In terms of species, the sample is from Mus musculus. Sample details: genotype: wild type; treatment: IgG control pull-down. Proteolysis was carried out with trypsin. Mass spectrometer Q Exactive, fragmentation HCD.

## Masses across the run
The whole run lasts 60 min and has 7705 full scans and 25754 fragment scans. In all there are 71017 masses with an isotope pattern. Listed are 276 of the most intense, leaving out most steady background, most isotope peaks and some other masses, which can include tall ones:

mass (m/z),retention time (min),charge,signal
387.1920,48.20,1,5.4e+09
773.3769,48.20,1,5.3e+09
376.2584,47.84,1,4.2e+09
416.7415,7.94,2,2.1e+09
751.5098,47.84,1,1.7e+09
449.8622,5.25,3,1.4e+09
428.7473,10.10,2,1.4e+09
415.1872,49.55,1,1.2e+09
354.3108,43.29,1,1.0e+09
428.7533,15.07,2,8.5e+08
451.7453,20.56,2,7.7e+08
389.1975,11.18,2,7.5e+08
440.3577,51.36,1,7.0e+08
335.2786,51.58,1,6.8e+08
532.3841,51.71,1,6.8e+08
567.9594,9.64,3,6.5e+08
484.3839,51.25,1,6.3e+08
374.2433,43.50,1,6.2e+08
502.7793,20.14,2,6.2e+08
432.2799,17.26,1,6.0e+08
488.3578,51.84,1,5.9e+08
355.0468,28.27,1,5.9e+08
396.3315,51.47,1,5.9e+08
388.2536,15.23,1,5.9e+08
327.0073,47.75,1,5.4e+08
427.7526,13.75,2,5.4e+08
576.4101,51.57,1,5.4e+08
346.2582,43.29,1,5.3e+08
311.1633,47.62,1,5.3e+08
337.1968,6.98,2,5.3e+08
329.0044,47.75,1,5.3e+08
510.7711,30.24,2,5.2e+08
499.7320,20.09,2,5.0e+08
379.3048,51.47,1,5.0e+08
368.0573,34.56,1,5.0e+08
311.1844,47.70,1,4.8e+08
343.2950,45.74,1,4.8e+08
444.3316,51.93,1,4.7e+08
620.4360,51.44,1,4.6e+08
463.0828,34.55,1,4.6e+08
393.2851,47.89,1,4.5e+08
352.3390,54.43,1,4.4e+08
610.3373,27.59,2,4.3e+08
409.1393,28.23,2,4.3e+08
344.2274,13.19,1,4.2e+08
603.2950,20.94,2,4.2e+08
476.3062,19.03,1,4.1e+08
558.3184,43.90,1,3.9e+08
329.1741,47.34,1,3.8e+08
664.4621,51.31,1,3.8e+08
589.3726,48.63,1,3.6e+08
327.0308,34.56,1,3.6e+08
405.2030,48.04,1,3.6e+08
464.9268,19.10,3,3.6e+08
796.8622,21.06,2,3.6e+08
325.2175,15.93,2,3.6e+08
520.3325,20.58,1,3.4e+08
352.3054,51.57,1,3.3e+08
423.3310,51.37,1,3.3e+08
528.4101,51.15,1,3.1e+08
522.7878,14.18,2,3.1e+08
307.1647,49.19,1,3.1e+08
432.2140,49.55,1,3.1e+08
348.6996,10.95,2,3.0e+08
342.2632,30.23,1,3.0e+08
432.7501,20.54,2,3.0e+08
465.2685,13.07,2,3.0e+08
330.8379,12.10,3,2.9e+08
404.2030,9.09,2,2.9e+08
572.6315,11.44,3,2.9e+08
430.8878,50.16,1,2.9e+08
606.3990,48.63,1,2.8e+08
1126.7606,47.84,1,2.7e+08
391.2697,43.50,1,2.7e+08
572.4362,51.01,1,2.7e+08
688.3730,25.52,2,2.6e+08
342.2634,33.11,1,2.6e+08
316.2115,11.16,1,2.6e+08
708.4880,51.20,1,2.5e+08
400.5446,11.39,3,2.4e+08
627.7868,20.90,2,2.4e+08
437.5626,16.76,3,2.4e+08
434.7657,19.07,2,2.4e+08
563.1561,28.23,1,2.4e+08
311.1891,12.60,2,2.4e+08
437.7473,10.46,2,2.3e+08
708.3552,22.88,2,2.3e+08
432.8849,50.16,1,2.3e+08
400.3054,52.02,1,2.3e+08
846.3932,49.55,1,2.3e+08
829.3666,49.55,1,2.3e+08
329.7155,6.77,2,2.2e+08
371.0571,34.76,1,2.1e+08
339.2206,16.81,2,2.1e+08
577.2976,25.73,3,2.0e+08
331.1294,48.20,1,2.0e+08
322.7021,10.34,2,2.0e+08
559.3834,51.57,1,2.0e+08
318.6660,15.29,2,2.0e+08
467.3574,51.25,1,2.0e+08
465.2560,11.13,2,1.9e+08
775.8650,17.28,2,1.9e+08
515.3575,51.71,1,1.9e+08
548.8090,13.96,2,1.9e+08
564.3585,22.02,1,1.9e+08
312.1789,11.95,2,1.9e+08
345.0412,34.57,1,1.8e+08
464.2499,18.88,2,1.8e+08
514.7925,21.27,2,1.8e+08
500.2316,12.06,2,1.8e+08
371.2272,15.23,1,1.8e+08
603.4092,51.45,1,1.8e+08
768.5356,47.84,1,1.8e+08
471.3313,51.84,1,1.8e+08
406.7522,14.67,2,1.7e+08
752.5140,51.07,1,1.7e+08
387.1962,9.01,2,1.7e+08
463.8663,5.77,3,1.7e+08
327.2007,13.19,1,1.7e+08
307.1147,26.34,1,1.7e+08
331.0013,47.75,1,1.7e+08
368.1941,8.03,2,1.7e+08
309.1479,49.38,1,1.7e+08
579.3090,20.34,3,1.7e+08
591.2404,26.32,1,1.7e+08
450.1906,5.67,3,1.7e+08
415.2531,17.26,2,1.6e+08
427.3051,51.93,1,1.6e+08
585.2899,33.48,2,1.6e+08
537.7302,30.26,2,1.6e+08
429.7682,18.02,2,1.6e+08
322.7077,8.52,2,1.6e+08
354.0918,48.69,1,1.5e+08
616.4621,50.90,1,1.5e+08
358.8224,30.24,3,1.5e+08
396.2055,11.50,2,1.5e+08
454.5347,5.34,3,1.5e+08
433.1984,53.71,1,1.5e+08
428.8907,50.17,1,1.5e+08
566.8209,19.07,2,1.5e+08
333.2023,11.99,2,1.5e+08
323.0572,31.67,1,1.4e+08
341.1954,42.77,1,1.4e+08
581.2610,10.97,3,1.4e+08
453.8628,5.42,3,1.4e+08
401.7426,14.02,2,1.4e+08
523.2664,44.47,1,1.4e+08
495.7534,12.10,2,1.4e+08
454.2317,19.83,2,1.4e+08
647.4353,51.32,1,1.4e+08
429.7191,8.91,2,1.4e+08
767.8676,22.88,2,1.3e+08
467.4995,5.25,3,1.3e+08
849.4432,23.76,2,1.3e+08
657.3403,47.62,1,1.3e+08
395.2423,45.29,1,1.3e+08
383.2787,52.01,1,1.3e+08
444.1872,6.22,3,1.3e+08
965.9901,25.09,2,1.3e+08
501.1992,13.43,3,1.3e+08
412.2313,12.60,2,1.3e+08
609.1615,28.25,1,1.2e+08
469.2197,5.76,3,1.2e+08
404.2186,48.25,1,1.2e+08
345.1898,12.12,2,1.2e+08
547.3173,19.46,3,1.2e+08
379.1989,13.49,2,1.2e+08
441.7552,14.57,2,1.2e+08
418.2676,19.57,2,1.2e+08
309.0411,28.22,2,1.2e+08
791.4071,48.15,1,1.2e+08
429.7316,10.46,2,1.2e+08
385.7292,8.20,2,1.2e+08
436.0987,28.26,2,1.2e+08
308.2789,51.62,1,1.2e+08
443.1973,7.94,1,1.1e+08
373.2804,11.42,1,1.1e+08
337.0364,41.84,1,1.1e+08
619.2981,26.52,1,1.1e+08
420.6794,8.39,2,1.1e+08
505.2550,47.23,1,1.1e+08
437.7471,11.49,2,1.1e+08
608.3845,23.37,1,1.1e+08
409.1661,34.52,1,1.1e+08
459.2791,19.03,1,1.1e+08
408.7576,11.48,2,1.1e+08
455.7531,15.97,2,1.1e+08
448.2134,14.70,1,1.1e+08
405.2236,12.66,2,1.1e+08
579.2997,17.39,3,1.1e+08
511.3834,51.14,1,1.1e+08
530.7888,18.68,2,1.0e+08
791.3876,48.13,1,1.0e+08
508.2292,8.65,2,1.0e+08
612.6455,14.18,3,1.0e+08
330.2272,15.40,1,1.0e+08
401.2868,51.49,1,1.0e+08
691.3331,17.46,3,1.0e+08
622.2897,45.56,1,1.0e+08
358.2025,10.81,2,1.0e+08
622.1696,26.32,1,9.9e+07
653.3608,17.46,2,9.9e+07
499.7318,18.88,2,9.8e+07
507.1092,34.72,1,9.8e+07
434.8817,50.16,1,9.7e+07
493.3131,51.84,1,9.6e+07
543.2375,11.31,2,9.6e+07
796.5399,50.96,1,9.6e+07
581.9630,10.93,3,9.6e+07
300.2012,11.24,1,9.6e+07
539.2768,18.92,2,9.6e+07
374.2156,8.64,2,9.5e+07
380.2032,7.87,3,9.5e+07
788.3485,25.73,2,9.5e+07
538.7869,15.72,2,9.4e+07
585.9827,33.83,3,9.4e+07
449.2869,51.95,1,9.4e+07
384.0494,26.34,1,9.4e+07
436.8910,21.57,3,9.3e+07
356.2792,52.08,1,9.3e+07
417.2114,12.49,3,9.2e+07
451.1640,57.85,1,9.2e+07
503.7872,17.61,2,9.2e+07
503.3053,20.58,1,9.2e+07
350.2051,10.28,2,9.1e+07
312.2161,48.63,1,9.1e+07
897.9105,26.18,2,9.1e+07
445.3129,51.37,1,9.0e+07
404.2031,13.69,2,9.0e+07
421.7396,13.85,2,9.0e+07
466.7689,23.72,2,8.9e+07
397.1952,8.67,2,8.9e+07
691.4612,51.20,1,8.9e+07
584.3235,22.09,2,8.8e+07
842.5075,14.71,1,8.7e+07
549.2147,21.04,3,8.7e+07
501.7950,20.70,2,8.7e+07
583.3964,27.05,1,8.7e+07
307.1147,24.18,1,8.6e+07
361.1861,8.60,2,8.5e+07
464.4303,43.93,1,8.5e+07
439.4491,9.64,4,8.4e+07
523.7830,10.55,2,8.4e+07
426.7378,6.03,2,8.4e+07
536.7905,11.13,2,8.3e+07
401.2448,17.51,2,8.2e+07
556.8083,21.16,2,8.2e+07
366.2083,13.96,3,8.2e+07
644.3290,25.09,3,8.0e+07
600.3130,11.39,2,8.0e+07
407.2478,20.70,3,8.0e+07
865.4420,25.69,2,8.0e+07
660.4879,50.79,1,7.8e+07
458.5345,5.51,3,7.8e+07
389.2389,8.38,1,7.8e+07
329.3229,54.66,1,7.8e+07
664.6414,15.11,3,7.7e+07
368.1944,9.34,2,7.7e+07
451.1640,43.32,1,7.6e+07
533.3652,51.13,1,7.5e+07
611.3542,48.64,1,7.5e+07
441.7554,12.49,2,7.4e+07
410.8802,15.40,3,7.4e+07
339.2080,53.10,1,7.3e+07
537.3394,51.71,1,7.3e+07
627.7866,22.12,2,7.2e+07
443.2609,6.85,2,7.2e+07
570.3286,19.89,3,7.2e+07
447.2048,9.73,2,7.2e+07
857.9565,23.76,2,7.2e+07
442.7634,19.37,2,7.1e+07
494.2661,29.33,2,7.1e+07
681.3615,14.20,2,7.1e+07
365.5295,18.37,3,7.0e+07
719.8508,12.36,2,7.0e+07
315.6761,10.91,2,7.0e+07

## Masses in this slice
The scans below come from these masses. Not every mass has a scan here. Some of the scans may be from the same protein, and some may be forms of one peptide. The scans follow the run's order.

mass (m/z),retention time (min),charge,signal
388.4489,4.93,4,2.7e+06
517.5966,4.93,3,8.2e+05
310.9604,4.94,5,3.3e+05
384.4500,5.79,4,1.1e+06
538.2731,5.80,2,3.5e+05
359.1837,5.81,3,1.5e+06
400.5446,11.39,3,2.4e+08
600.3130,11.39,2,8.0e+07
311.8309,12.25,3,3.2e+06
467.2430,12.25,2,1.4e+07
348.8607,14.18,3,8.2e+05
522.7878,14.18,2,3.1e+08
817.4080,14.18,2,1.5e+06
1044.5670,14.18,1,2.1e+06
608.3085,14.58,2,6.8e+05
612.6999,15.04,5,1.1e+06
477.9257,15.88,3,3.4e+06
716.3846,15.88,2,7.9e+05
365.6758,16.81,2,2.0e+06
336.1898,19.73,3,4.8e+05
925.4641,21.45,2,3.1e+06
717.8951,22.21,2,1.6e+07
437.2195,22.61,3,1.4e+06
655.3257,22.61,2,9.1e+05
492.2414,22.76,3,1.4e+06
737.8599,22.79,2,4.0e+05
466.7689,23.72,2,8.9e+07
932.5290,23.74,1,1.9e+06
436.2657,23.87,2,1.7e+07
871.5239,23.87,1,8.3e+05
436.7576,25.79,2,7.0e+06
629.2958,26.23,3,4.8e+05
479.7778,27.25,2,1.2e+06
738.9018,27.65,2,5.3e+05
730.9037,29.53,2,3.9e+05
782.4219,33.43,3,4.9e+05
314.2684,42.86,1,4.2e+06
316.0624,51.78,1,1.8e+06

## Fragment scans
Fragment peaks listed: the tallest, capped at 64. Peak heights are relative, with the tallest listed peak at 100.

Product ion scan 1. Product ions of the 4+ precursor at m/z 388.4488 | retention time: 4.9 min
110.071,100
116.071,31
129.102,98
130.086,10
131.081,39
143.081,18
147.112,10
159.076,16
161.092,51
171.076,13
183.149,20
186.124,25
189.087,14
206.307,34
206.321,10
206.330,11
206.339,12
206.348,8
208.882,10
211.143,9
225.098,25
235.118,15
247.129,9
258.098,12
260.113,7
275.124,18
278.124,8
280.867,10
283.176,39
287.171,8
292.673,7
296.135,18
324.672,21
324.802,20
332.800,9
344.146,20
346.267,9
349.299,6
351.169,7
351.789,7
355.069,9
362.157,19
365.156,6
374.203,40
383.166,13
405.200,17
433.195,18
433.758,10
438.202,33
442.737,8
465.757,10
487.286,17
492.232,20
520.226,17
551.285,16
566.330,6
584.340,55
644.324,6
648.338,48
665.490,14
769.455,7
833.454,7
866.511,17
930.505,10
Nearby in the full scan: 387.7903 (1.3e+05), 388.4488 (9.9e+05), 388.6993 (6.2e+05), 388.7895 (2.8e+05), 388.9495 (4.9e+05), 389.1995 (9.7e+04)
Annotation:
m/z 147.112: y1
m/z 351.169: y3
m/z 438.202: y4
m/z 551.285: y5
m/z 648.338: y6
m/z 324.672: y6(2+)
m/z 833.454: y8
m/z 930.505: y9
m/z 465.757: y9(2+)
m/z 189.087: b2
m/z 129.102: y1-H2O
m/z 130.086: y1-NH3
m/z 287.171: y3-CH4SO
m/z 374.203: y4-CH4SO
m/z 487.286: y5-CH4SO
m/z 584.340: y6-CH4SO
m/z 292.673: y6-CH4SO(2+)
m/z 769.455: y8-CH4SO
m/z 866.511: y9-CH4SO
m/z 433.758: y9-CH4SO(2+)
m/z 171.076: b2-H2O
m/z 161.092: a2
m/z 278.124: int(ASH-H2O)
m/z 283.176: int(PGK)
m/z 296.135: int(ASH)
m/z 344.146: int(SHH-H2O)
m/z 362.157: int(SHH)
m/z 383.166: int(SASH)
m/z 433.195: int(ASHH)
m/z 110.071: immonium H
Possible peptides:
1. TSASHHPGKPLSGM(ox)K | secure
Source protein: Ubiquinone biosynthesis O-methyltransferase, mitochondrial (Coq3, Q8BMS4)

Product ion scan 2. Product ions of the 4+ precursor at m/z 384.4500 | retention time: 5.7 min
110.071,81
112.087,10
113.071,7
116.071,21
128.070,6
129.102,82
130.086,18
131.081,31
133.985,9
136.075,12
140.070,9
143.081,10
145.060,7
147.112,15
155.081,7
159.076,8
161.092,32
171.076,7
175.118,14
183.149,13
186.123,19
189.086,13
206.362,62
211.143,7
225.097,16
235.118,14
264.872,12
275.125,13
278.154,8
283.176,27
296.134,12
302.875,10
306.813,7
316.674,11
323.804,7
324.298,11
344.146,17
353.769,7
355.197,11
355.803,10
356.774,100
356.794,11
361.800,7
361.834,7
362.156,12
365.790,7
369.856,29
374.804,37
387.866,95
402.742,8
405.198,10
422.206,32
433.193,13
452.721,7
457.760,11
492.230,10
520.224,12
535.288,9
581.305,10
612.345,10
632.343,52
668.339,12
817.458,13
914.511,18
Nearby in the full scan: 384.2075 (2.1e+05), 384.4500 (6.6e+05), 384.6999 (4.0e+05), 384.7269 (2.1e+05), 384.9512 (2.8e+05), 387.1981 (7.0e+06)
Compared with scan 1, the neutral mass is about 16.00 Da lighter. The peaks in common include scan 1's b2 and y1. Moved by the same mass, divided by the ion's charge: scan 1's y4 to 422.206, y5 to 535.288, y6 to 632.343, y6(2+) to 316.674, y8 to 817.458.
Annotation:
m/z 147.112: y1
m/z 278.154: y2
m/z 422.206: y4
m/z 535.288: y5
m/z 632.343: y6
m/z 316.674: y6(2+)
m/z 817.458: y8
m/z 914.511: y9
m/z 457.760: y9(2+)
m/z 189.086: b2
m/z 129.102: y1-H2O
m/z 130.086: y1-NH3
m/z 171.076: b2-H2O
m/z 161.092: a2
m/z 283.176: int(PGK)
m/z 296.134: int(ASH)
m/z 344.146: int(SHH-H2O)
m/z 355.197: int(PLSG)
m/z 362.156: int(SHH)
m/z 433.193: int(ASHH)
m/z 110.071: immonium H
Possible peptides:
1. TSASHHPGKPLSGMK | secure
Source protein: Ubiquinone biosynthesis O-methyltransferase, mitochondrial (Coq3, Q8BMS4)

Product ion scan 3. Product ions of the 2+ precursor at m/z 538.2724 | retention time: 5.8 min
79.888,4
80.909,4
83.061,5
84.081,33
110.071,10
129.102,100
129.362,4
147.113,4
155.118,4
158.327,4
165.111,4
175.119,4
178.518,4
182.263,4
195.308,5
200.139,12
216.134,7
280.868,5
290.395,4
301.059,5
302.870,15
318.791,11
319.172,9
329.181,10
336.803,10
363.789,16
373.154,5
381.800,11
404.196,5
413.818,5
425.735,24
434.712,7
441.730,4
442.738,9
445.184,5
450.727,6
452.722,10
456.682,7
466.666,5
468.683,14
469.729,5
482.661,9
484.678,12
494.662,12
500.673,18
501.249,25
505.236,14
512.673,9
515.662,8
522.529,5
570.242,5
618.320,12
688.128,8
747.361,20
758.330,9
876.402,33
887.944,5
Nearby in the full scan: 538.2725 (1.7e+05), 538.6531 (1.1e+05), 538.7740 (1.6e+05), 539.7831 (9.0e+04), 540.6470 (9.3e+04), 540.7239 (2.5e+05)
Annotation:
m/z 175.119: y1
m/z 319.172: y3
m/z 505.236: y5
m/z 618.320: y6
m/z 747.361: y7
m/z 876.402: y8
m/z 200.139: b2
m/z 329.181: b3
m/z 84.081: immonium K-NH3
Possible peptides:
1. AKEELGEGSR | secure
Source protein: Trimeric intracellular cation channel type A (Tmem38a, Q3TMP8)

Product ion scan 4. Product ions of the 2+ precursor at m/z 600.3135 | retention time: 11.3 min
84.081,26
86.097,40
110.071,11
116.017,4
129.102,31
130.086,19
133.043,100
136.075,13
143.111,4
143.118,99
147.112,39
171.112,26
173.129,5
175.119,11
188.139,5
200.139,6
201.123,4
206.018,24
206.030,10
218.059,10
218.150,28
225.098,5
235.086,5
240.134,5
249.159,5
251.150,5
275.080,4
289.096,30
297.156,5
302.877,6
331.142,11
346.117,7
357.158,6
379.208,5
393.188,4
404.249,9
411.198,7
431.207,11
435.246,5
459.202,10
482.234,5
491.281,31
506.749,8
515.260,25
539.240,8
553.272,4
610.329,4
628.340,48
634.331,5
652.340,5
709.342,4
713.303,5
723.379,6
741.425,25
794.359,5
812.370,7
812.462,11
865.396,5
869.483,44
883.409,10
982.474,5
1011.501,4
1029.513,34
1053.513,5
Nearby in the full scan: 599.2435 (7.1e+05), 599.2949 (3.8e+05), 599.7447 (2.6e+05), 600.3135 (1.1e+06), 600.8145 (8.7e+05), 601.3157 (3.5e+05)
Annotation:
m/z 147.112: y1
m/z 218.150: y2
m/z 404.249: y4
m/z 491.281: y5
m/z 628.340: y6
m/z 741.425: y7
m/z 812.462: y8
m/z 869.483: y9
m/z 435.246: y9(2+)
m/z 1029.513: y10
m/z 515.260: y10(2+)
m/z 171.112: b2
m/z 331.142: b3
m/z 459.202: b5
m/z 709.342: b7
m/z 883.409: b9
m/z 982.474: b10
m/z 1053.513: b11
m/z 129.102: y1-H2O
m/z 130.086: y1-NH3
m/z 200.139: y2-H2O
m/z 201.123: y2-NH3
m/z 610.329: y6-H2O
m/z 1011.501: y10-H2O
m/z 506.749: y10-NH3(2+)
m/z 865.396: b9-H2O
m/z 143.118: a2
m/z 431.207: a5
m/z 218.059: int(C(cam)G)
m/z 225.098: int(HS)
m/z 251.150: int(IH)
m/z 289.096: int(C(cam)GA)
m/z 379.208: int(GAIH)
m/z 411.198: int(HSSV)
m/z 84.081: immonium K-NH3
m/z 86.097: immonium L/I
m/z 110.071: immonium H
m/z 133.043: immonium C(cam)
Possible peptides:
1. GLC(cam)GAIHSSVAK | secure
Source protein: ATP synthase F(1) complex subunit gamma, mitochondrial (Atp5f1c, Q91VR2)

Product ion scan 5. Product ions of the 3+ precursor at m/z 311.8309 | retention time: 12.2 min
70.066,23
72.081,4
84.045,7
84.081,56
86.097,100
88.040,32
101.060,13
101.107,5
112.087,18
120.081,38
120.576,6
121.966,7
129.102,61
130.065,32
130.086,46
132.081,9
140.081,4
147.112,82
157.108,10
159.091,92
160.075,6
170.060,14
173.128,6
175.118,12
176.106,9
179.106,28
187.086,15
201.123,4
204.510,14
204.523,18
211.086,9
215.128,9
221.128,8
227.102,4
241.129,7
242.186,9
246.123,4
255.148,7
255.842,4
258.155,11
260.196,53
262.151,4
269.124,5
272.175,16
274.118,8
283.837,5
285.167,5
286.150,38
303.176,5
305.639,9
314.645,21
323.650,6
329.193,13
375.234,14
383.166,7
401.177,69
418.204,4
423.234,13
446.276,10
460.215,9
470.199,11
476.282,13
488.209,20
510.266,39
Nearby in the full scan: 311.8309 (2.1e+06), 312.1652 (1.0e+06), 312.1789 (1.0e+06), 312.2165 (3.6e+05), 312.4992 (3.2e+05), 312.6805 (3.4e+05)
Annotation:
m/z 175.118: y1
m/z 375.234: y3
m/z 446.276: y4
m/z 286.150: b2
m/z 401.177: b3
m/z 488.209: b4
m/z 157.108: y1-H2O
m/z 215.128: y4-NH3(2+)
m/z 269.124: b2-NH3
m/z 383.166: b3-H2O
m/z 470.199: b4-H2O
m/z 258.155: a2
m/z 460.215: a4
m/z 84.045: immonium E-H2O
m/z 86.097: immonium L/I
m/z 88.040: immonium D
m/z 112.087: immonium R-NH3
Possible peptides:
1. REDSASLR | secure
Source protein: Polycomb group protein ASXL1 (Asxl1, P59598)

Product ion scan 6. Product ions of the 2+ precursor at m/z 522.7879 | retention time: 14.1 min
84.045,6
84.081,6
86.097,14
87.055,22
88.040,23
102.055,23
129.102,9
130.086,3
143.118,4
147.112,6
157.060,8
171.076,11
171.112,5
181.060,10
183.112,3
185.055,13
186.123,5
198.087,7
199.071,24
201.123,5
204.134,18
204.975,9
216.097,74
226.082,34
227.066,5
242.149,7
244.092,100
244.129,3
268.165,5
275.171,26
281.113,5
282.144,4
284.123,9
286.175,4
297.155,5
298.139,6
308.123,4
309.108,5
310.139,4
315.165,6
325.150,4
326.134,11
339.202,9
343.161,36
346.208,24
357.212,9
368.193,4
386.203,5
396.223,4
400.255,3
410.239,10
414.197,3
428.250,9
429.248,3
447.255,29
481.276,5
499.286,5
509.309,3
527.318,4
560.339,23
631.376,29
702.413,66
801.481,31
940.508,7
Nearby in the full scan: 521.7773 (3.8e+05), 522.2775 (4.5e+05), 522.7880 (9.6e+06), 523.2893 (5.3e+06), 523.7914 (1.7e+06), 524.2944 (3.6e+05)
Annotation:
m/z 147.112: y1
m/z 204.134: y2
m/z 275.171: y3
m/z 346.208: y4
m/z 447.255: y5
m/z 560.339: y6
m/z 631.376: y7
m/z 702.413: y8
m/z 801.481: y9
m/z 244.092: b2
m/z 343.161: b3
m/z 414.197: b4
m/z 129.102: y1-H2O
m/z 130.086: y1-NH3
m/z 186.123: y2-H2O
m/z 429.248: y5-H2O
m/z 226.082: b2-H2O
m/z 227.066: b2-NH3
m/z 325.150: b3-H2O
m/z 326.134: b3-NH3
m/z 87.055: a1
m/z 216.097: a2
m/z 315.165: a3
m/z 386.203: a4
m/z 143.118: int(VA-CO)
m/z 171.112: int(VA)
m/z 242.149: int(VAA)
m/z 244.129: int(TAA)
m/z 268.165: int(ALT-H2O)
m/z 286.175: int(ALT)
m/z 357.212: int(AALT)
m/z 84.045: immonium E-H2O
m/z 84.081: immonium K-NH3
m/z 86.097: immonium L/I
m/z 102.055: immonium E
Possible peptides:
1. NEVAALTAAGK | secure
Source protein: ATP synthase F(1) complex subunit gamma, mitochondrial (Atp5f1c, Q91VR2)

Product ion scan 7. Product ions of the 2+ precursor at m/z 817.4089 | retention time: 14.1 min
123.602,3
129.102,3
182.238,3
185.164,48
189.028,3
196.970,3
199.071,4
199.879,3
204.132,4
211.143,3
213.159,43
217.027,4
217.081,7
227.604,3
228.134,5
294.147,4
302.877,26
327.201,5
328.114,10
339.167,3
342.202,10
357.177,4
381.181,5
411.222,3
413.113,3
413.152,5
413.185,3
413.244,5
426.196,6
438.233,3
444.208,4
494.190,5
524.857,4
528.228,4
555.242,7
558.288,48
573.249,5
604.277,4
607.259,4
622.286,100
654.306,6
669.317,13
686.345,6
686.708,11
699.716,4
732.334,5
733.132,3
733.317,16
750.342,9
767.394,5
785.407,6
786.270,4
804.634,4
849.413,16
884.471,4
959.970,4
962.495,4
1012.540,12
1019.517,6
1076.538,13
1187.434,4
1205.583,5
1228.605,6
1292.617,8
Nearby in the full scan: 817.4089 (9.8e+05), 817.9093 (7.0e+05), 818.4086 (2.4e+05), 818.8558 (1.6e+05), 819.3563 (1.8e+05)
Annotation:
m/z 294.147: y2
m/z 381.181: y3
m/z 622.286: y6
m/z 750.342: y7
m/z 849.413: y8
m/z 962.495: y9
m/z 1019.517: y10
m/z 1076.538: y11
m/z 1205.583: y12
m/z 1292.617: y13
m/z 213.159: b2
m/z 342.202: b3
m/z 785.407: b8
m/z 884.471: b9
m/z 129.102: y1-H2O
m/z 558.288: y6-CH4SO
m/z 604.277: y6-H2O
m/z 686.345: y7-CH4SO
m/z 732.334: y7-H2O
m/z 733.317: y7-NH3
m/z 1012.540: y11-CH4SO
m/z 411.222: b4-H2O
m/z 654.306: b7-H2O
m/z 767.394: b8-H2O
m/z 185.164: a2
m/z 199.071: int(ES-H2O)
m/z 217.081: int(ES)
m/z 228.134: int(VQ)
m/z 327.201: int(GGLV)
m/z 357.177: int(EGGL)
Possible peptides:
1. LVESEGGLVQPGSSM(ox)K | secure
Source protein: Immunoglobulin heavy variable 5-16 (Ighv5-16, A0A0B4J1P4)

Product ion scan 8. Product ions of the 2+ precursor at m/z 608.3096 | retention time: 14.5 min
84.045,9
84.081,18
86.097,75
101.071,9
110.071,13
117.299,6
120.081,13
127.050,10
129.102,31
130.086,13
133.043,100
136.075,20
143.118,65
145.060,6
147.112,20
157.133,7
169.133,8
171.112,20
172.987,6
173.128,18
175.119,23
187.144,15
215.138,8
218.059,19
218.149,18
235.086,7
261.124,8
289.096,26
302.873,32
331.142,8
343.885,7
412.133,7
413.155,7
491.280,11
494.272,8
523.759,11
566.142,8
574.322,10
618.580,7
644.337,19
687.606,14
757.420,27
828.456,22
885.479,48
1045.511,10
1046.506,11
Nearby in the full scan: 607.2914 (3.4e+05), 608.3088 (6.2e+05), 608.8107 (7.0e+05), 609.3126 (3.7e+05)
Relative to scan 4, the neutral mass is about 15.99 Da heavier. Shared peaks include that scan's b2, b3, y1, y2 and y5. Moved by the same mass: that scan's y6 to 644.337, y7 to 757.420, y8 to 828.456, y9 to 885.479, y10 to 1045.511.
Annotation:
m/z 147.112: y1
m/z 218.149: y2
m/z 491.280: y5
m/z 644.337: y6
m/z 757.420: y7
m/z 828.456: y8
m/z 885.479: y9
m/z 1045.511: y10
m/z 171.112: b2
m/z 331.142: b3
m/z 129.102: y1-H2O
m/z 130.086: y1-NH3
m/z 143.118: a2
m/z 218.059: int(C(cam)G)
m/z 289.096: int(C(cam)GA)
m/z 84.081: immonium K-NH3
m/z 86.097: immonium L/I
m/z 110.071: immonium H
m/z 133.043: immonium C(cam)
m/z 1046.506: y10 iso1
Possible peptides:
1. GLC(cam)GAIH(ox)SSVAK | probable
Source protein: ATP synthase F(1) complex subunit gamma, mitochondrial (Atp5f1c, Q91VR2)

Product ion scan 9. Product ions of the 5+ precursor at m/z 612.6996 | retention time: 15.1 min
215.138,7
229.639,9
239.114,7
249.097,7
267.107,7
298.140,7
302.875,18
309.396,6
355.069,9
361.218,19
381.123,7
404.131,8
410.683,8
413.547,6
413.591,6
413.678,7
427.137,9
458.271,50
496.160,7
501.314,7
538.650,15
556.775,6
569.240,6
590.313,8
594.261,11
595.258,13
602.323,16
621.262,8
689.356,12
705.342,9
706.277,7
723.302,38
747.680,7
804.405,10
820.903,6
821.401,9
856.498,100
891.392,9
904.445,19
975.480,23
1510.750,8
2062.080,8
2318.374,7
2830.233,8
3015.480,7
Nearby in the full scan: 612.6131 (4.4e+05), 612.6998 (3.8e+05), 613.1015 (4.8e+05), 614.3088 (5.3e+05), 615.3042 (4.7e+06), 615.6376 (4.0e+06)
Annotation:
m/z 361.218: y3
m/z 458.271: y4
m/z 229.639: y4(2+)
m/z 602.323: y6
m/z 689.356: y7
m/z 904.445: y9
m/z 975.480: y10
m/z 556.775: y11(2+)
m/z 820.903: y17(2+)
m/z 594.261: b5
m/z 723.302: b6
m/z 410.683: b7(2+)
m/z 891.392: b8
m/z 706.277: b6-NH3
m/z 239.114: int(EH-CO)
m/z 249.097: int(EH-H2O)
m/z 267.107: int(EH)
m/z 298.140: int(EPA)
m/z 821.401: y17(2+) iso1
Possible peptides:
1. AQEHQEPAESALKGETGALHANTSGSPSVR | probable
Source protein: Ubiquinone biosynthesis O-methyltransferase, mitochondrial (Coq3, Q8BMS4)

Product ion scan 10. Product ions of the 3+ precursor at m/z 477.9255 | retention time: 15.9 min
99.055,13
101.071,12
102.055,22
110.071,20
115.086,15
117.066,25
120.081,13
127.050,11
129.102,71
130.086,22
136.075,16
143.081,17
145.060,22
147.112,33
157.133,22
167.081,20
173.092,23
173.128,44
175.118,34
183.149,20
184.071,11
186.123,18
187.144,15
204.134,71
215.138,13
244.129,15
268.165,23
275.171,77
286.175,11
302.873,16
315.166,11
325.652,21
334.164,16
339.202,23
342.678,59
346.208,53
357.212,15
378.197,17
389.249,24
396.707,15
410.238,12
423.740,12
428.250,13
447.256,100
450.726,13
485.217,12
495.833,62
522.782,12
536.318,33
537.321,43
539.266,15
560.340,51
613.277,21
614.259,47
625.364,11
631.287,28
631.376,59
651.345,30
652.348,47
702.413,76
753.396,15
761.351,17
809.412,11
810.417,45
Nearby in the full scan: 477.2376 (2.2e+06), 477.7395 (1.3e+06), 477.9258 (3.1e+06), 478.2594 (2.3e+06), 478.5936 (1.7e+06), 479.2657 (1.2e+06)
Compared with scan 6, this peptide measures about 387.19 Da heavier. Recurring here: that scan's y1, y2, y3, y4, y5, y6, y7 and y8. Shifted by that mass: scan 6's b2 to 631.287 (b5 here).
Annotation:
m/z 147.112: y1
m/z 204.134: y2
m/z 275.171: y3
m/z 346.208: y4
m/z 447.256: y5
m/z 560.340: y6
m/z 631.376: y7
m/z 702.413: y8
m/z 522.782: y11(2+)
m/z 652.348: y13(2+)
m/z 631.287: b5
m/z 129.102: y1-H2O
m/z 130.086: y1-NH3
m/z 186.123: y2-H2O
m/z 485.217: b4-NH3
m/z 613.277: b5-H2O
m/z 614.259: b5-NH3
m/z 101.071: a1
m/z 115.086: int(AA-CO)
m/z 143.081: int(AA)
m/z 173.092: int(TA)
m/z 187.144: int(LT-CO)
m/z 215.138: int(LT)
m/z 244.129: int(TAA)
m/z 268.165: int(ALT-H2O)
m/z 286.175: int(ALT)
m/z 357.212: int(AALT)
m/z 102.055: immonium E
Possible peptides:
1. QMKNEVAALTAAGK | secure
Source protein: ATP synthase F(1) complex subunit gamma, mitochondrial (Atp5f1c, Q91VR2)

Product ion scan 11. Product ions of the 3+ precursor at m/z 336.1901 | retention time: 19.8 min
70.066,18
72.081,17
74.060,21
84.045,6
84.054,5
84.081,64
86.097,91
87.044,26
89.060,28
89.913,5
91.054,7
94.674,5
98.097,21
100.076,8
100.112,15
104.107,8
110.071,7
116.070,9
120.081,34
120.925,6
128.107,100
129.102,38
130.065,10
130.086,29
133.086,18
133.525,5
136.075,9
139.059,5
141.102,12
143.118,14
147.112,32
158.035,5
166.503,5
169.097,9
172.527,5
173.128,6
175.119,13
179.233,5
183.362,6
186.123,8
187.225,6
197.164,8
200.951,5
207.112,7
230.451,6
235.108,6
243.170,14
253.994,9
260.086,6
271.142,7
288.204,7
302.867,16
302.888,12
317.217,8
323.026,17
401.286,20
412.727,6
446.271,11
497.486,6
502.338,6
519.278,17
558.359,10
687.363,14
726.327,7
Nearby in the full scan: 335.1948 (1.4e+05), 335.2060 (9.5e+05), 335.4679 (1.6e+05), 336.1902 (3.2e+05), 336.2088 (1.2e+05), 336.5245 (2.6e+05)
Annotation: none
Possible peptides: not identified

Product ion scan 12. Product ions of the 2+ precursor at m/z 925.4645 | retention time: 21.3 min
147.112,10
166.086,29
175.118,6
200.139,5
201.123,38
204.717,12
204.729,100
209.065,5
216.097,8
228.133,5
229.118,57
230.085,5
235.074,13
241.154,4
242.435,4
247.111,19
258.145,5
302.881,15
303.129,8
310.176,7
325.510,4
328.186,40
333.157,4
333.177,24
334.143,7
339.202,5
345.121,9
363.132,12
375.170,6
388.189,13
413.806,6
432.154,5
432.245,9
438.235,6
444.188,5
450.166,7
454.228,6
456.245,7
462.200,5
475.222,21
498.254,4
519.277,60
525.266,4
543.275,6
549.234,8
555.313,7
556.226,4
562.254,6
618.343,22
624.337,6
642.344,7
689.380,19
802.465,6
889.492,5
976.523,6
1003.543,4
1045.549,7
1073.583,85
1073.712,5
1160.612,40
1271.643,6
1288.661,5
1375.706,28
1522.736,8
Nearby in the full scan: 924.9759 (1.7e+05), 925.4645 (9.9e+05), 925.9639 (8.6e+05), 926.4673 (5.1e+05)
Annotation:
m/z 147.112: y1
m/z 333.177: y3
m/z 432.245: y4
m/z 519.277: y5
m/z 618.343: y6
m/z 689.380: y7
m/z 802.465: y8
m/z 889.492: y9
m/z 976.523: y10
m/z 1073.583: y11
m/z 1160.612: y12
m/z 1288.661: y13
m/z 1375.706: y14
m/z 1522.736: y15
m/z 229.118: b2
m/z 328.186: b3
m/z 475.222: b4
m/z 562.254: b5
m/z 258.145: y2-H2O
m/z 1271.643: y13-NH3
m/z 310.176: b3-H2O
m/z 498.254: b5-CH4SO
m/z 201.123: a2
m/z 216.097: int(SQ)
m/z 235.074: int(M(ox)S)
m/z 247.111: int(VM(ox))
m/z 303.129: int(SQS)
m/z 334.143: int(VM(ox)S)
m/z 345.121: int(M(ox)SQ-H2O)
m/z 363.132: int(M(ox)SQ)
m/z 450.166: int(M(ox)SQS)
m/z 456.245: int(PSSLA)
m/z 462.200: int(VM(ox)SQ)
m/z 555.313: int(PSSLAV)
Possible peptides:
1. DIVM(ox)SQSPSSLAVSVGEK | secure
Source protein: ENSMUSG00000076577 protein (Igkv8-30, Q52L64)

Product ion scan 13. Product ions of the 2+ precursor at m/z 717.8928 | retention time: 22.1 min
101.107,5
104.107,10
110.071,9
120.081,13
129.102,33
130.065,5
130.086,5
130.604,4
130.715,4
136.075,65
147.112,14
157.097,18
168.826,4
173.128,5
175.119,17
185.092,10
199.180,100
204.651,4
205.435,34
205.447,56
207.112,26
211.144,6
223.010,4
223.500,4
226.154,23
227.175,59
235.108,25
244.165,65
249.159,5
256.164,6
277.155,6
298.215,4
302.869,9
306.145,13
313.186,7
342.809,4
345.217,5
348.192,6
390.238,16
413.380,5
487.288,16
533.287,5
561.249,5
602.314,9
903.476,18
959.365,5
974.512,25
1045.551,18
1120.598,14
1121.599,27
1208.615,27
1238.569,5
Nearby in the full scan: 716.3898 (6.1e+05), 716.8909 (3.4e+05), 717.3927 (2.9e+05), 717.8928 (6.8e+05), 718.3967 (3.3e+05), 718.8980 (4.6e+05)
Annotation:
m/z 147.112: y1
m/z 244.165: y2
m/z 487.288: y5
m/z 602.314: y6
m/z 903.476: y9
m/z 974.512: y10
m/z 1045.551: y11
m/z 1208.615: y12
m/z 227.175: b2
m/z 390.238: b3
m/z 129.102: y1-H2O
m/z 130.086: y1-NH3
m/z 226.154: y2-H2O
m/z 199.180: a2
m/z 157.097: int(GV)
m/z 207.112: int(YA-CO)
m/z 235.108: int(YA)
m/z 249.159: int(IY-CO)
m/z 277.155: int(IY)
m/z 306.145: int(YAA)
m/z 348.192: int(IYA)
m/z 101.107: immonium K
m/z 136.075: immonium Y
Possible peptides:
1. LIYAASTLDSGVPK | secure
Source protein: Immunoglobulin kappa chain variable 9-124 (Igkv9-124, A0A0G2JDR3)

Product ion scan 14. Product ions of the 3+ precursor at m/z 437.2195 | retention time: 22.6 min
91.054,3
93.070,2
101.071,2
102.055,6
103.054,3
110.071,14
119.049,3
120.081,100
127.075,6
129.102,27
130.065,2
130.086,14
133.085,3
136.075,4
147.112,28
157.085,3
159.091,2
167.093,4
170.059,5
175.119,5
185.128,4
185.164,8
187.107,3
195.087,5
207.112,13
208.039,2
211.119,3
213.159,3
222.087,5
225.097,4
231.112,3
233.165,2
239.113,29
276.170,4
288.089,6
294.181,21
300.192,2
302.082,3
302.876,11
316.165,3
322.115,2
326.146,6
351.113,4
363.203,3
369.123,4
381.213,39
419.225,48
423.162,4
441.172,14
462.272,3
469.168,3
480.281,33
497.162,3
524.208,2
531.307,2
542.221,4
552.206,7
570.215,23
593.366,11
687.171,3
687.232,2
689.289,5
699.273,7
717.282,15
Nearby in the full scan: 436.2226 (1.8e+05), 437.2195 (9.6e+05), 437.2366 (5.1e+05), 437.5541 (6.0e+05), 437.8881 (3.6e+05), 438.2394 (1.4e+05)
Annotation:
m/z 147.112: y1
m/z 294.181: y2
m/z 381.213: y3
m/z 480.281: y4
m/z 593.366: y5
m/z 239.113: b2
m/z 326.146: b3
m/z 441.172: b4
m/z 570.215: b5
m/z 717.282: b6
m/z 129.102: y1-H2O
m/z 130.086: y1-NH3
m/z 276.170: y2-H2O
m/z 363.203: y3-H2O
m/z 462.272: y4-H2O
m/z 423.162: b4-H2O
m/z 552.206: b5-H2O
m/z 699.273: b6-H2O
m/z 211.119: a2
m/z 542.221: a5
m/z 689.289: a6
m/z 185.164: int(LV-CO)
m/z 187.107: int(VS)
m/z 213.159: int(LV)
m/z 225.097: int(HS)
m/z 300.192: int(LVS)
m/z 469.168: int(HSDQ(deam))
m/z 110.071: immonium H
m/z 120.081: immonium F
Possible peptides:
1. THSDQ(deam)FLVSFK | secure
Source protein: ATP synthase F(1) complex subunit gamma, mitochondrial (Atp5f1c, Q91VR2)

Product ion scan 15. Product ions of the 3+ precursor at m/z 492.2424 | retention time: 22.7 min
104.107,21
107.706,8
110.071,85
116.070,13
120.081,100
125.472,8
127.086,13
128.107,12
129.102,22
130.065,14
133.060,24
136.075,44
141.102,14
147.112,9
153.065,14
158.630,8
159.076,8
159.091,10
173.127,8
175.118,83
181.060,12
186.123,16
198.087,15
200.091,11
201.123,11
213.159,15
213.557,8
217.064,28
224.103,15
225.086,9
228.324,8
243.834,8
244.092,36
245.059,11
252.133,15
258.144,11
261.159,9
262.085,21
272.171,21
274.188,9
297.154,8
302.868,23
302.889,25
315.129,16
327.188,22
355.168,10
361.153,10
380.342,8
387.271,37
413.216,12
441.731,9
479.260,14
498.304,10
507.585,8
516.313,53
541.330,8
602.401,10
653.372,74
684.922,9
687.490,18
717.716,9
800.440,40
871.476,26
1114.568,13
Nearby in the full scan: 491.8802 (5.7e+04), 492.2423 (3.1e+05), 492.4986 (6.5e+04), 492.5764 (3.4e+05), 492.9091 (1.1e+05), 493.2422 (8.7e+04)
Annotation:
m/z 175.118: y1
m/z 274.188: y2
m/z 387.271: y3
m/z 516.313: y4
m/z 653.372: y5
m/z 327.188: y5(2+)
m/z 800.440: y6
m/z 871.476: y7
m/z 1114.568: y9
m/z 262.085: b2
m/z 361.153: b3
m/z 498.304: y4-H2O
m/z 198.087: b2-CH4SO
m/z 245.059: b2-NH3
m/z 297.154: b3-CH4SO
m/z 213.159: int(LV)
m/z 244.092: int(DQ)
m/z 315.129: int(DQA)
m/z 479.260: int(HELV)
m/z 110.071: immonium H
m/z 120.081: immonium F
Possible peptides:
1. M(ox)NVDQAFHELVR | secure
Source protein: Ras-related protein R-Ras2 (Rras2, P62071)

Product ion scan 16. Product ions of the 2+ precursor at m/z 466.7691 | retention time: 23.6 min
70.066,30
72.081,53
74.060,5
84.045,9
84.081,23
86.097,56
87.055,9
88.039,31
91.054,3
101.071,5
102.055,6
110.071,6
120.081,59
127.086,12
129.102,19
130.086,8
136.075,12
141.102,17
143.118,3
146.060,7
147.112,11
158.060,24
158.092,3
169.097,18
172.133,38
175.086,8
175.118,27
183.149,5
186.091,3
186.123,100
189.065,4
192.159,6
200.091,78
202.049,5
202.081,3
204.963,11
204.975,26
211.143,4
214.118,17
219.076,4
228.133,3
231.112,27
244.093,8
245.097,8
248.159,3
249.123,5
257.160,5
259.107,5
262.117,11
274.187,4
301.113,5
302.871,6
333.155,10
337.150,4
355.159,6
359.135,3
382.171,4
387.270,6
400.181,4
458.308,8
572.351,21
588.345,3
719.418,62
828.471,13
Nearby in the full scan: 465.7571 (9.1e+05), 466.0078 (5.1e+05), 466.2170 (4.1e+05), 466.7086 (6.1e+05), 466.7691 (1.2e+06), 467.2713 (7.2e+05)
Annotation:
m/z 175.118: y1
m/z 274.187: y2
m/z 387.270: y3
m/z 458.308: y4
m/z 572.351: y5
m/z 719.418: y6
m/z 214.118: b2
m/z 158.092: y1-NH3
m/z 257.160: y2-NH3
m/z 87.055: a1
m/z 186.123: a2
m/z 262.117: int(FN)
m/z 333.155: int(FNA)
m/z 72.081: immonium V
m/z 86.097: immonium L/I
m/z 120.081: immonium F
Possible peptides:
1. NVFNALVR | secure
Source protein: Mitochondrial 2-oxoglutarate/malate carrier protein (Slc25a11, Q9CR62)

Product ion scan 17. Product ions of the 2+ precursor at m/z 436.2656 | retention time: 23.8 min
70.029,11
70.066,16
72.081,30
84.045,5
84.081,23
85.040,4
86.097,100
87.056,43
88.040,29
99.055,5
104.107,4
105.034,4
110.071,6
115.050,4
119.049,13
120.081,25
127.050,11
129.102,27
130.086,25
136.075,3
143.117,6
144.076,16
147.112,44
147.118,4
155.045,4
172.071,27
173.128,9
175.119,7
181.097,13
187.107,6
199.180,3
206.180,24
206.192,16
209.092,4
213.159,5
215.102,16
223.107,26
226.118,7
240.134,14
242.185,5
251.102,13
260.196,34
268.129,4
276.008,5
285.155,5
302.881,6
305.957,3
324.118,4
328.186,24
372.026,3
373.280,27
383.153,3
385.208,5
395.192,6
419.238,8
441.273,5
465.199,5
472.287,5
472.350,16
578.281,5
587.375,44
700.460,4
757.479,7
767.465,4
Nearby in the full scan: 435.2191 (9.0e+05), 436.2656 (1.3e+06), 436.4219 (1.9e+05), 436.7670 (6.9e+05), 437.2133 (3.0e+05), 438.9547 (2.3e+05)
Annotation:
m/z 147.112: y1
m/z 260.196: y2
m/z 373.280: y3
m/z 472.350: y4
m/z 587.375: y5
m/z 700.460: y6
m/z 757.479: y7
m/z 172.071: b2
m/z 285.155: b3
m/z 129.102: y1-H2O
m/z 130.086: y1-NH3
m/z 242.185: y2-H2O
m/z 155.045: b2-NH3
m/z 268.129: b3-NH3
m/z 383.153: b4-NH3
m/z 87.056: a1
m/z 144.076: a2
m/z 187.107: int(DV-CO)
m/z 213.159: int(VL)
m/z 215.102: int(DV)
m/z 328.186: int(LDV)
m/z 385.208: int(GLDV)
m/z 441.273: int(LDVL)
m/z 72.081: immonium V
m/z 84.081: immonium K-NH3
m/z 86.097: immonium L/I
m/z 88.040: immonium D
Possible peptides:
1. NGLDVLLK | secure
Source protein: Mitochondrial 2-oxoglutarate/malate carrier protein (Slc25a11, Q9CR62)

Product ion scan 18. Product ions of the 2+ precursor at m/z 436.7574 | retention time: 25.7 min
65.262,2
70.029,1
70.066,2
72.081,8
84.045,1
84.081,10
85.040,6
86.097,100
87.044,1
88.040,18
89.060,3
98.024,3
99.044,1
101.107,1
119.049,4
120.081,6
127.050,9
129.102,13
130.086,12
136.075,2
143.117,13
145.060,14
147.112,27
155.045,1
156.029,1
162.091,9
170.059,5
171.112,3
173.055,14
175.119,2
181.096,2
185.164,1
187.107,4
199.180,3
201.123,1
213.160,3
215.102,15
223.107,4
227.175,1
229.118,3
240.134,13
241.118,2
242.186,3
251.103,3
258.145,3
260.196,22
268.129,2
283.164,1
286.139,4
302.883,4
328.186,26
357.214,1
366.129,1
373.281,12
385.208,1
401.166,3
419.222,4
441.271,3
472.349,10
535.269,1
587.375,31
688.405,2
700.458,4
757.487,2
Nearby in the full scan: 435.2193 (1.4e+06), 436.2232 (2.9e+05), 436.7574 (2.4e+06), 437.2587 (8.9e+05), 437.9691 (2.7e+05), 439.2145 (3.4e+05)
Against scan 17, this peptide measures about 0.98 Da heavier. Shared peaks include scan 17's y1, y2, y3, y4, y5, y6 and y7. Shifted by that mass: that scan's b2 to 173.055, b3 to 286.139.
Annotation:
m/z 147.112: y1
m/z 260.196: y2
m/z 373.281: y3
m/z 472.349: y4
m/z 587.375: y5
m/z 700.458: y6
m/z 757.487: y7
m/z 173.055: b2
m/z 286.139: b3
m/z 401.166: b4
m/z 129.102: y1-H2O
m/z 130.086: y1-NH3
m/z 242.186: y2-H2O
m/z 155.045: b2-H2O
m/z 156.029: b2-NH3
m/z 268.129: b3-H2O
m/z 88.040: a1
m/z 145.060: a2
m/z 258.145: a3
m/z 143.117: int(GL-CO)
m/z 171.112: int(GL)
m/z 185.164: int(VL-CO)
m/z 187.107: int(DV-CO)
m/z 199.180: int(LL-CO)
m/z 201.123: int(LD-CO)
m/z 213.160: int(VL)
m/z 215.102: int(DV)
m/z 227.175: int(LL)
m/z 229.118: int(LD)
m/z 328.186: int(LDV)
m/z 385.208: int(GLDV)
m/z 441.271: int(LDVL)
m/z 72.081: immonium V
m/z 84.081: immonium K-NH3
m/z 86.097: immonium L/I
m/z 101.107: immonium K
Possible peptides:
1. N(deam)GLDVLLK | secure
Source protein: Mitochondrial 2-oxoglutarate/malate carrier protein (Slc25a11, Q9CR62)

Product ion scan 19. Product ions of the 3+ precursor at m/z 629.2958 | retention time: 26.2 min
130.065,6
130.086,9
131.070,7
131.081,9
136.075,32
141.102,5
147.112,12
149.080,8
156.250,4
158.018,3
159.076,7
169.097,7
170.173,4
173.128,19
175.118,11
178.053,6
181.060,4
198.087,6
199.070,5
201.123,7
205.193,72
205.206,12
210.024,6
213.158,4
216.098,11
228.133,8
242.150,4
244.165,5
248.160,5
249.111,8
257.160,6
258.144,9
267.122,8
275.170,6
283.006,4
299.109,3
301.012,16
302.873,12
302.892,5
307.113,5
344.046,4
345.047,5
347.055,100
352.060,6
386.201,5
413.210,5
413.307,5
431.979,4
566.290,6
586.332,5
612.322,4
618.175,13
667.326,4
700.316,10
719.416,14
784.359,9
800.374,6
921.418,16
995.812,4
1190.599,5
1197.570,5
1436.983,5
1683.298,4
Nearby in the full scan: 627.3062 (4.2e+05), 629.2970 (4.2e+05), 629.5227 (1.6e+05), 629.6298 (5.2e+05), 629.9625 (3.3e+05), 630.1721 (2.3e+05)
Annotation:
m/z 147.112: y1
m/z 275.170: y2
m/z 566.290: y4
m/z 784.359: y5
m/z 921.418: y6
m/z 1197.570: y8
m/z 700.316: y10(2+)
m/z 800.374: y12(2+)
m/z 159.076: b2
m/z 130.086: y1-NH3
m/z 257.160: y2-H2O
m/z 258.144: y2-NH3
m/z 386.201: y3-NH3
m/z 131.081: a2
m/z 136.075: immonium Y
Possible peptides:
1. ASQSISDYLHW(diox)YQQK | probable
Source protein: B2 12-1 anti-human butyrylcholinesterase (BChE) light chain variable region (A0A0M4KPD8)

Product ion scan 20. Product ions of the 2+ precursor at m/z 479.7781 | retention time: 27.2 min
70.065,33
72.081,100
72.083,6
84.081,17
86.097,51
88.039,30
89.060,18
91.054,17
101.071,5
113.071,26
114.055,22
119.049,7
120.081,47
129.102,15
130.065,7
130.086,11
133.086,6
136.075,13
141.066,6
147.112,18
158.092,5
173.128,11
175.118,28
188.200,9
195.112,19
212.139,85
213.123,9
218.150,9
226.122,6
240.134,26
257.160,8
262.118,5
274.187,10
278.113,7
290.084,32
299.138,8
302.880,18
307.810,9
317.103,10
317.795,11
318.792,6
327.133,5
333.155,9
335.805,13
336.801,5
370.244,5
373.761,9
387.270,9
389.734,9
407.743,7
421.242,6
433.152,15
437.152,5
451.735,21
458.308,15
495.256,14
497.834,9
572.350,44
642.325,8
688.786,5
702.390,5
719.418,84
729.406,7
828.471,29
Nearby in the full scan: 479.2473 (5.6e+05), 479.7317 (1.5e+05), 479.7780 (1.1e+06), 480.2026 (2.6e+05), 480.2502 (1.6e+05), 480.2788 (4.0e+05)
Relative to scan 16, the neutral mass is about 26.02 Da heavier. Shared peaks include that scan's y1, y2, y3, y4, y5 and y6. Moved by the same mass: that scan's b2 to 240.134.
Annotation:
m/z 175.118: y1
m/z 274.187: y2
m/z 387.270: y3
m/z 458.308: y4
m/z 572.350: y5
m/z 719.418: y6
m/z 141.066: b1
m/z 240.134: b2
m/z 158.092: y1-NH3
m/z 257.160: y2-NH3
m/z 370.244: y3-NH3
m/z 702.390: y6-NH3
m/z 113.071: a1
m/z 212.139: a2
m/z 262.118: int(FN)
m/z 333.155: int(FNA)
m/z 72.081: immonium V
m/z 86.097: immonium L/I
m/z 120.081: immonium F
Possible peptides:
1. (+26)-NVFNALVR | probable
Source protein: Mitochondrial 2-oxoglutarate/malate carrier protein (Slc25a11, Q9CR62)

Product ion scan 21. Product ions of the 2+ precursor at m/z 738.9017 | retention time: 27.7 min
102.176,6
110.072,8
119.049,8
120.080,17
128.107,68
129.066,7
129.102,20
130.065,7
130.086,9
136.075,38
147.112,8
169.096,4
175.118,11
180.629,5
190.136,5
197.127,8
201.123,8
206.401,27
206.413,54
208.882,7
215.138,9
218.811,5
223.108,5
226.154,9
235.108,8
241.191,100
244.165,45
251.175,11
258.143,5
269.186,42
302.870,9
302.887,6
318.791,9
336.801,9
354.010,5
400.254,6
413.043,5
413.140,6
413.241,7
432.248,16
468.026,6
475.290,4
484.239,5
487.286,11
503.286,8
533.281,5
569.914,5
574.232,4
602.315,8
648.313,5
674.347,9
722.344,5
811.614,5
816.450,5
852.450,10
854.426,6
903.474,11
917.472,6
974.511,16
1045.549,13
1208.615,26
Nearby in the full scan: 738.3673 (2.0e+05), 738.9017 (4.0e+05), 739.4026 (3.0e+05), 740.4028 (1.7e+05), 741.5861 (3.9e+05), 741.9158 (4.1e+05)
Relative to scan 13, the neutral mass is about 42.02 Da heavier. The peaks in common include that scan's y1, y2, y5, y6, y9, y10, y11 and y12. Shifted by that mass: that scan's b2 to 269.186, b3 to 432.248.
Annotation:
m/z 147.112: y1
m/z 244.165: y2
m/z 400.254: y4
m/z 487.286: y5
m/z 602.315: y6
m/z 816.450: y8
m/z 903.474: y9
m/z 974.511: y10
m/z 1045.549: y11
m/z 1208.615: y12
m/z 269.186: b2
m/z 432.248: b3
m/z 503.286: b4
m/z 129.102: y1-H2O
m/z 130.086: y1-NH3
m/z 226.154: y2-H2O
m/z 251.175: b2-H2O
m/z 128.107: a1
m/z 241.191: a2
m/z 475.290: a4
m/z 197.127: int(VP)
m/z 215.138: int(TL)
m/z 235.108: int(YA)
m/z 136.075: immonium Y
Possible peptides:
1. (ac)-LIYAASTLDSGVPK | favoured
Source protein: Immunoglobulin kappa chain variable 9-124 (Igkv9-124, A0A0G2JDR3), if the peptide is right

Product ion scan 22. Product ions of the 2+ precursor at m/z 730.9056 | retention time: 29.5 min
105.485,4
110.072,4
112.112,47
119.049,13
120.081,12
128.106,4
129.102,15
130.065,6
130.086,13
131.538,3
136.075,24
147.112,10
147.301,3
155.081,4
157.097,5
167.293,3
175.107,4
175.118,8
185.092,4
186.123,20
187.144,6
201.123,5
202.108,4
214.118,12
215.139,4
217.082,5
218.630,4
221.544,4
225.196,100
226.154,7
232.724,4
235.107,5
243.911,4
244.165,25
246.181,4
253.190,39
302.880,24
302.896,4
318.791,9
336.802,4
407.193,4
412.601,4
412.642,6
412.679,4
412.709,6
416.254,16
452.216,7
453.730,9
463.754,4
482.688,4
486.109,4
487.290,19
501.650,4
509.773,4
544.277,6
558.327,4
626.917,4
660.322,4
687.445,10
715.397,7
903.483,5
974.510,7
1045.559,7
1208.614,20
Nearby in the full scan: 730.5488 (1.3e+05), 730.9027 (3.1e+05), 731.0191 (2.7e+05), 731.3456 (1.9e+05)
Compared with scan 13, this peptide measures about 26.03 Da heavier. Recurring here: that scan's y1, y2, y9, y11 and y12. Moved by the same mass: scan 13's b3 to 416.254.
Annotation:
m/z 147.112: y1
m/z 244.165: y2
m/z 715.397: y7
m/z 903.483: y9
m/z 1045.559: y11
m/z 1208.614: y12
m/z 253.190: b2
m/z 416.254: b3
m/z 487.290: b4
m/z 558.327: b5
m/z 974.510: b9
m/z 129.102: y1-H2O
m/z 130.086: y1-NH3
m/z 226.154: y2-H2O
m/z 112.112: a1
m/z 225.196: a2
m/z 157.097: int(GV)
m/z 187.144: int(TL-CO)
m/z 215.139: int(TL)
m/z 235.107: int(YA)
m/z 136.075: immonium Y
Possible peptides:
1. (+26)-LIYAASTLDSGVPK | probable
Source protein: Immunoglobulin kappa chain variable 9-124 (Igkv9-124, A0A0G2JDR3)

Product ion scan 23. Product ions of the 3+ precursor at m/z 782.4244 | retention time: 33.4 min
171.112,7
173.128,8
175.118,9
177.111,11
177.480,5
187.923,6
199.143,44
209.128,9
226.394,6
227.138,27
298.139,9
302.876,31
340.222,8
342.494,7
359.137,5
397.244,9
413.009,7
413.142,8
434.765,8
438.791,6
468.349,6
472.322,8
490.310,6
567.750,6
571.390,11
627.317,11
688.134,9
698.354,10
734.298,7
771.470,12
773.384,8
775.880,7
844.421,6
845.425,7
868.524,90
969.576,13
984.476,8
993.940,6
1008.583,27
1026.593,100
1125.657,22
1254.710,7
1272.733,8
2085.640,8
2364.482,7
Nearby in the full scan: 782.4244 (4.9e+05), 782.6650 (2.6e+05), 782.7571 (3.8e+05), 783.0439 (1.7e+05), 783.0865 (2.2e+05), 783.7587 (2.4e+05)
Annotation:
m/z 175.118: y1
m/z 472.322: y4
m/z 571.390: y5
m/z 771.470: y7
m/z 868.524: y8
m/z 434.765: y8(2+)
m/z 969.576: y9
m/z 1026.593: y10
m/z 1125.657: y11
m/z 1272.733: y12
m/z 227.138: b2
m/z 340.222: b3
m/z 397.244: b4
m/z 773.384: b8
m/z 844.421: b9
m/z 1008.583: y10-H2O
m/z 1254.710: y12-H2O
m/z 209.128: b2-H2O
m/z 627.317: b6-H2O
m/z 698.354: b7-H2O
m/z 984.476: b11-H2O
m/z 199.143: a2
m/z 171.112: int(IG)
m/z 298.139: int(PAE)
Possible peptides:
1. (ac)-ALIGM(ox)TAGATGAFVGTPAEVALIR | probable
Source protein: Mitochondrial 2-oxoglutarate/malate carrier protein (Slc25a11, Q9CR62)

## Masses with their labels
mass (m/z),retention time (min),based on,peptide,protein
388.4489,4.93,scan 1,TSASHHPGKPLSGM(ox)K,Coq3
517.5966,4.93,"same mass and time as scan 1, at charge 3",TSASHHPGKPLSGM(ox)K,Coq3
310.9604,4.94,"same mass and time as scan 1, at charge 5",TSASHHPGKPLSGM(ox)K,Coq3
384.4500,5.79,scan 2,TSASHHPGKPLSGMK,Coq3
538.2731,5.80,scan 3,AKEELGEGSR,Tmem38a
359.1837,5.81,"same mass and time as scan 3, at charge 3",AKEELGEGSR,Tmem38a
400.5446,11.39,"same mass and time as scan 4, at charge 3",GLC(cam)GAIHSSVAK,Atp5f1c
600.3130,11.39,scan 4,GLC(cam)GAIHSSVAK,Atp5f1c
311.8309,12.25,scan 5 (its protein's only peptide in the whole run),REDSASLR,Asxl1 (rests on one peptide)
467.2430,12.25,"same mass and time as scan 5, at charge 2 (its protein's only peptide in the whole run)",REDSASLR,Asxl1 (rests on one peptide)
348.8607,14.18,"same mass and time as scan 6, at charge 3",NEVAALTAAGK,Atp5f1c
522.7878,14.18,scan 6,NEVAALTAAGK,Atp5f1c
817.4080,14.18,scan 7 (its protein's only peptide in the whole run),LVESEGGLVQPGSSM(ox)K,Ighv5-16 (rests on one peptide)
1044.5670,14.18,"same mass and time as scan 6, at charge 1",NEVAALTAAGK,Atp5f1c
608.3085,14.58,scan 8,GLC(cam)GAIH(ox)SSVAK,Atp5f1c
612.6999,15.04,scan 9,AQEHQEPAESALKGETGALHANTSGSPSVR,Coq3
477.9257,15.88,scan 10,QMKNEVAALTAAGK,Atp5f1c
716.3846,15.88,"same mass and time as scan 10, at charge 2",QMKNEVAALTAAGK,Atp5f1c
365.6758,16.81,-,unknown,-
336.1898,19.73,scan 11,unknown,-
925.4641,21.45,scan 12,DIVM(ox)SQSPSSLAVSVGEK,Igkv8-30
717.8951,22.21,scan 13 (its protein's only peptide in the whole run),LIYAASTLDSGVPK,Igkv9-124 (rests on one peptide)
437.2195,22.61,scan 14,THSDQ(deam)FLVSFK,Atp5f1c
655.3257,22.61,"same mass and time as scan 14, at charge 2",THSDQ(deam)FLVSFK,Atp5f1c
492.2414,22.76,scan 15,M(ox)NVDQAFHELVR,Rras2
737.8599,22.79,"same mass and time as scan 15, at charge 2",M(ox)NVDQAFHELVR,Rras2
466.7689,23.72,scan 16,NVFNALVR,Slc25a11
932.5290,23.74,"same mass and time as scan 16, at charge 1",NVFNALVR,Slc25a11
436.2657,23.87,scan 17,NGLDVLLK,Slc25a11
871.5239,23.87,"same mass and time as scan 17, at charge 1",NGLDVLLK,Slc25a11
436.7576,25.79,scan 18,N(deam)GLDVLLK,Slc25a11
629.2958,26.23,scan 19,ASQSISDYLHW(diox)YQQK,B2 12-1 anti-human butyrylcholinesterase (BChE) light chain variable region (A0A0M4KPD8)
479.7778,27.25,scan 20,(+26)-NVFNALVR,Slc25a11
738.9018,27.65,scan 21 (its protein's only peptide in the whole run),(ac)-LIYAASTLDSGVPK (uncertain),"Igkv9-124, if the peptide is right (rests on one peptide)"
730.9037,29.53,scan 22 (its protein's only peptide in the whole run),(+26)-LIYAASTLDSGVPK,Igkv9-124 (rests on one peptide)
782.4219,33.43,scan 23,(ac)-ALIGM(ox)TAGATGAFVGTPAEVALIR,Slc25a11
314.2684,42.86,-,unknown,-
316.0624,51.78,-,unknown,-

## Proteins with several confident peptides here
- Scans 1, 2 and 9: 2 peptides of Ubiquinone biosynthesis O-methyltransferase, mitochondrial (Coq3, Q8BMS4). These scans cover residues 136-150 and 336-365 of its 370 residues.
- Scans 4, 6, 8, 10 and 14: 4 peptides of ATP synthase F(1) complex subunit gamma, mitochondrial (Atp5f1c, Q91VR2). These scans cover residues 101-126 and 144-154 of its 298 residues.
- Scans 16, 17, 18, 20 and 23: 3 peptides of Mitochondrial 2-oxoglutarate/malate carrier protein (Slc25a11, Q9CR62). These scans cover residues 123-146, 163-170 and 261-268 of its 314 residues.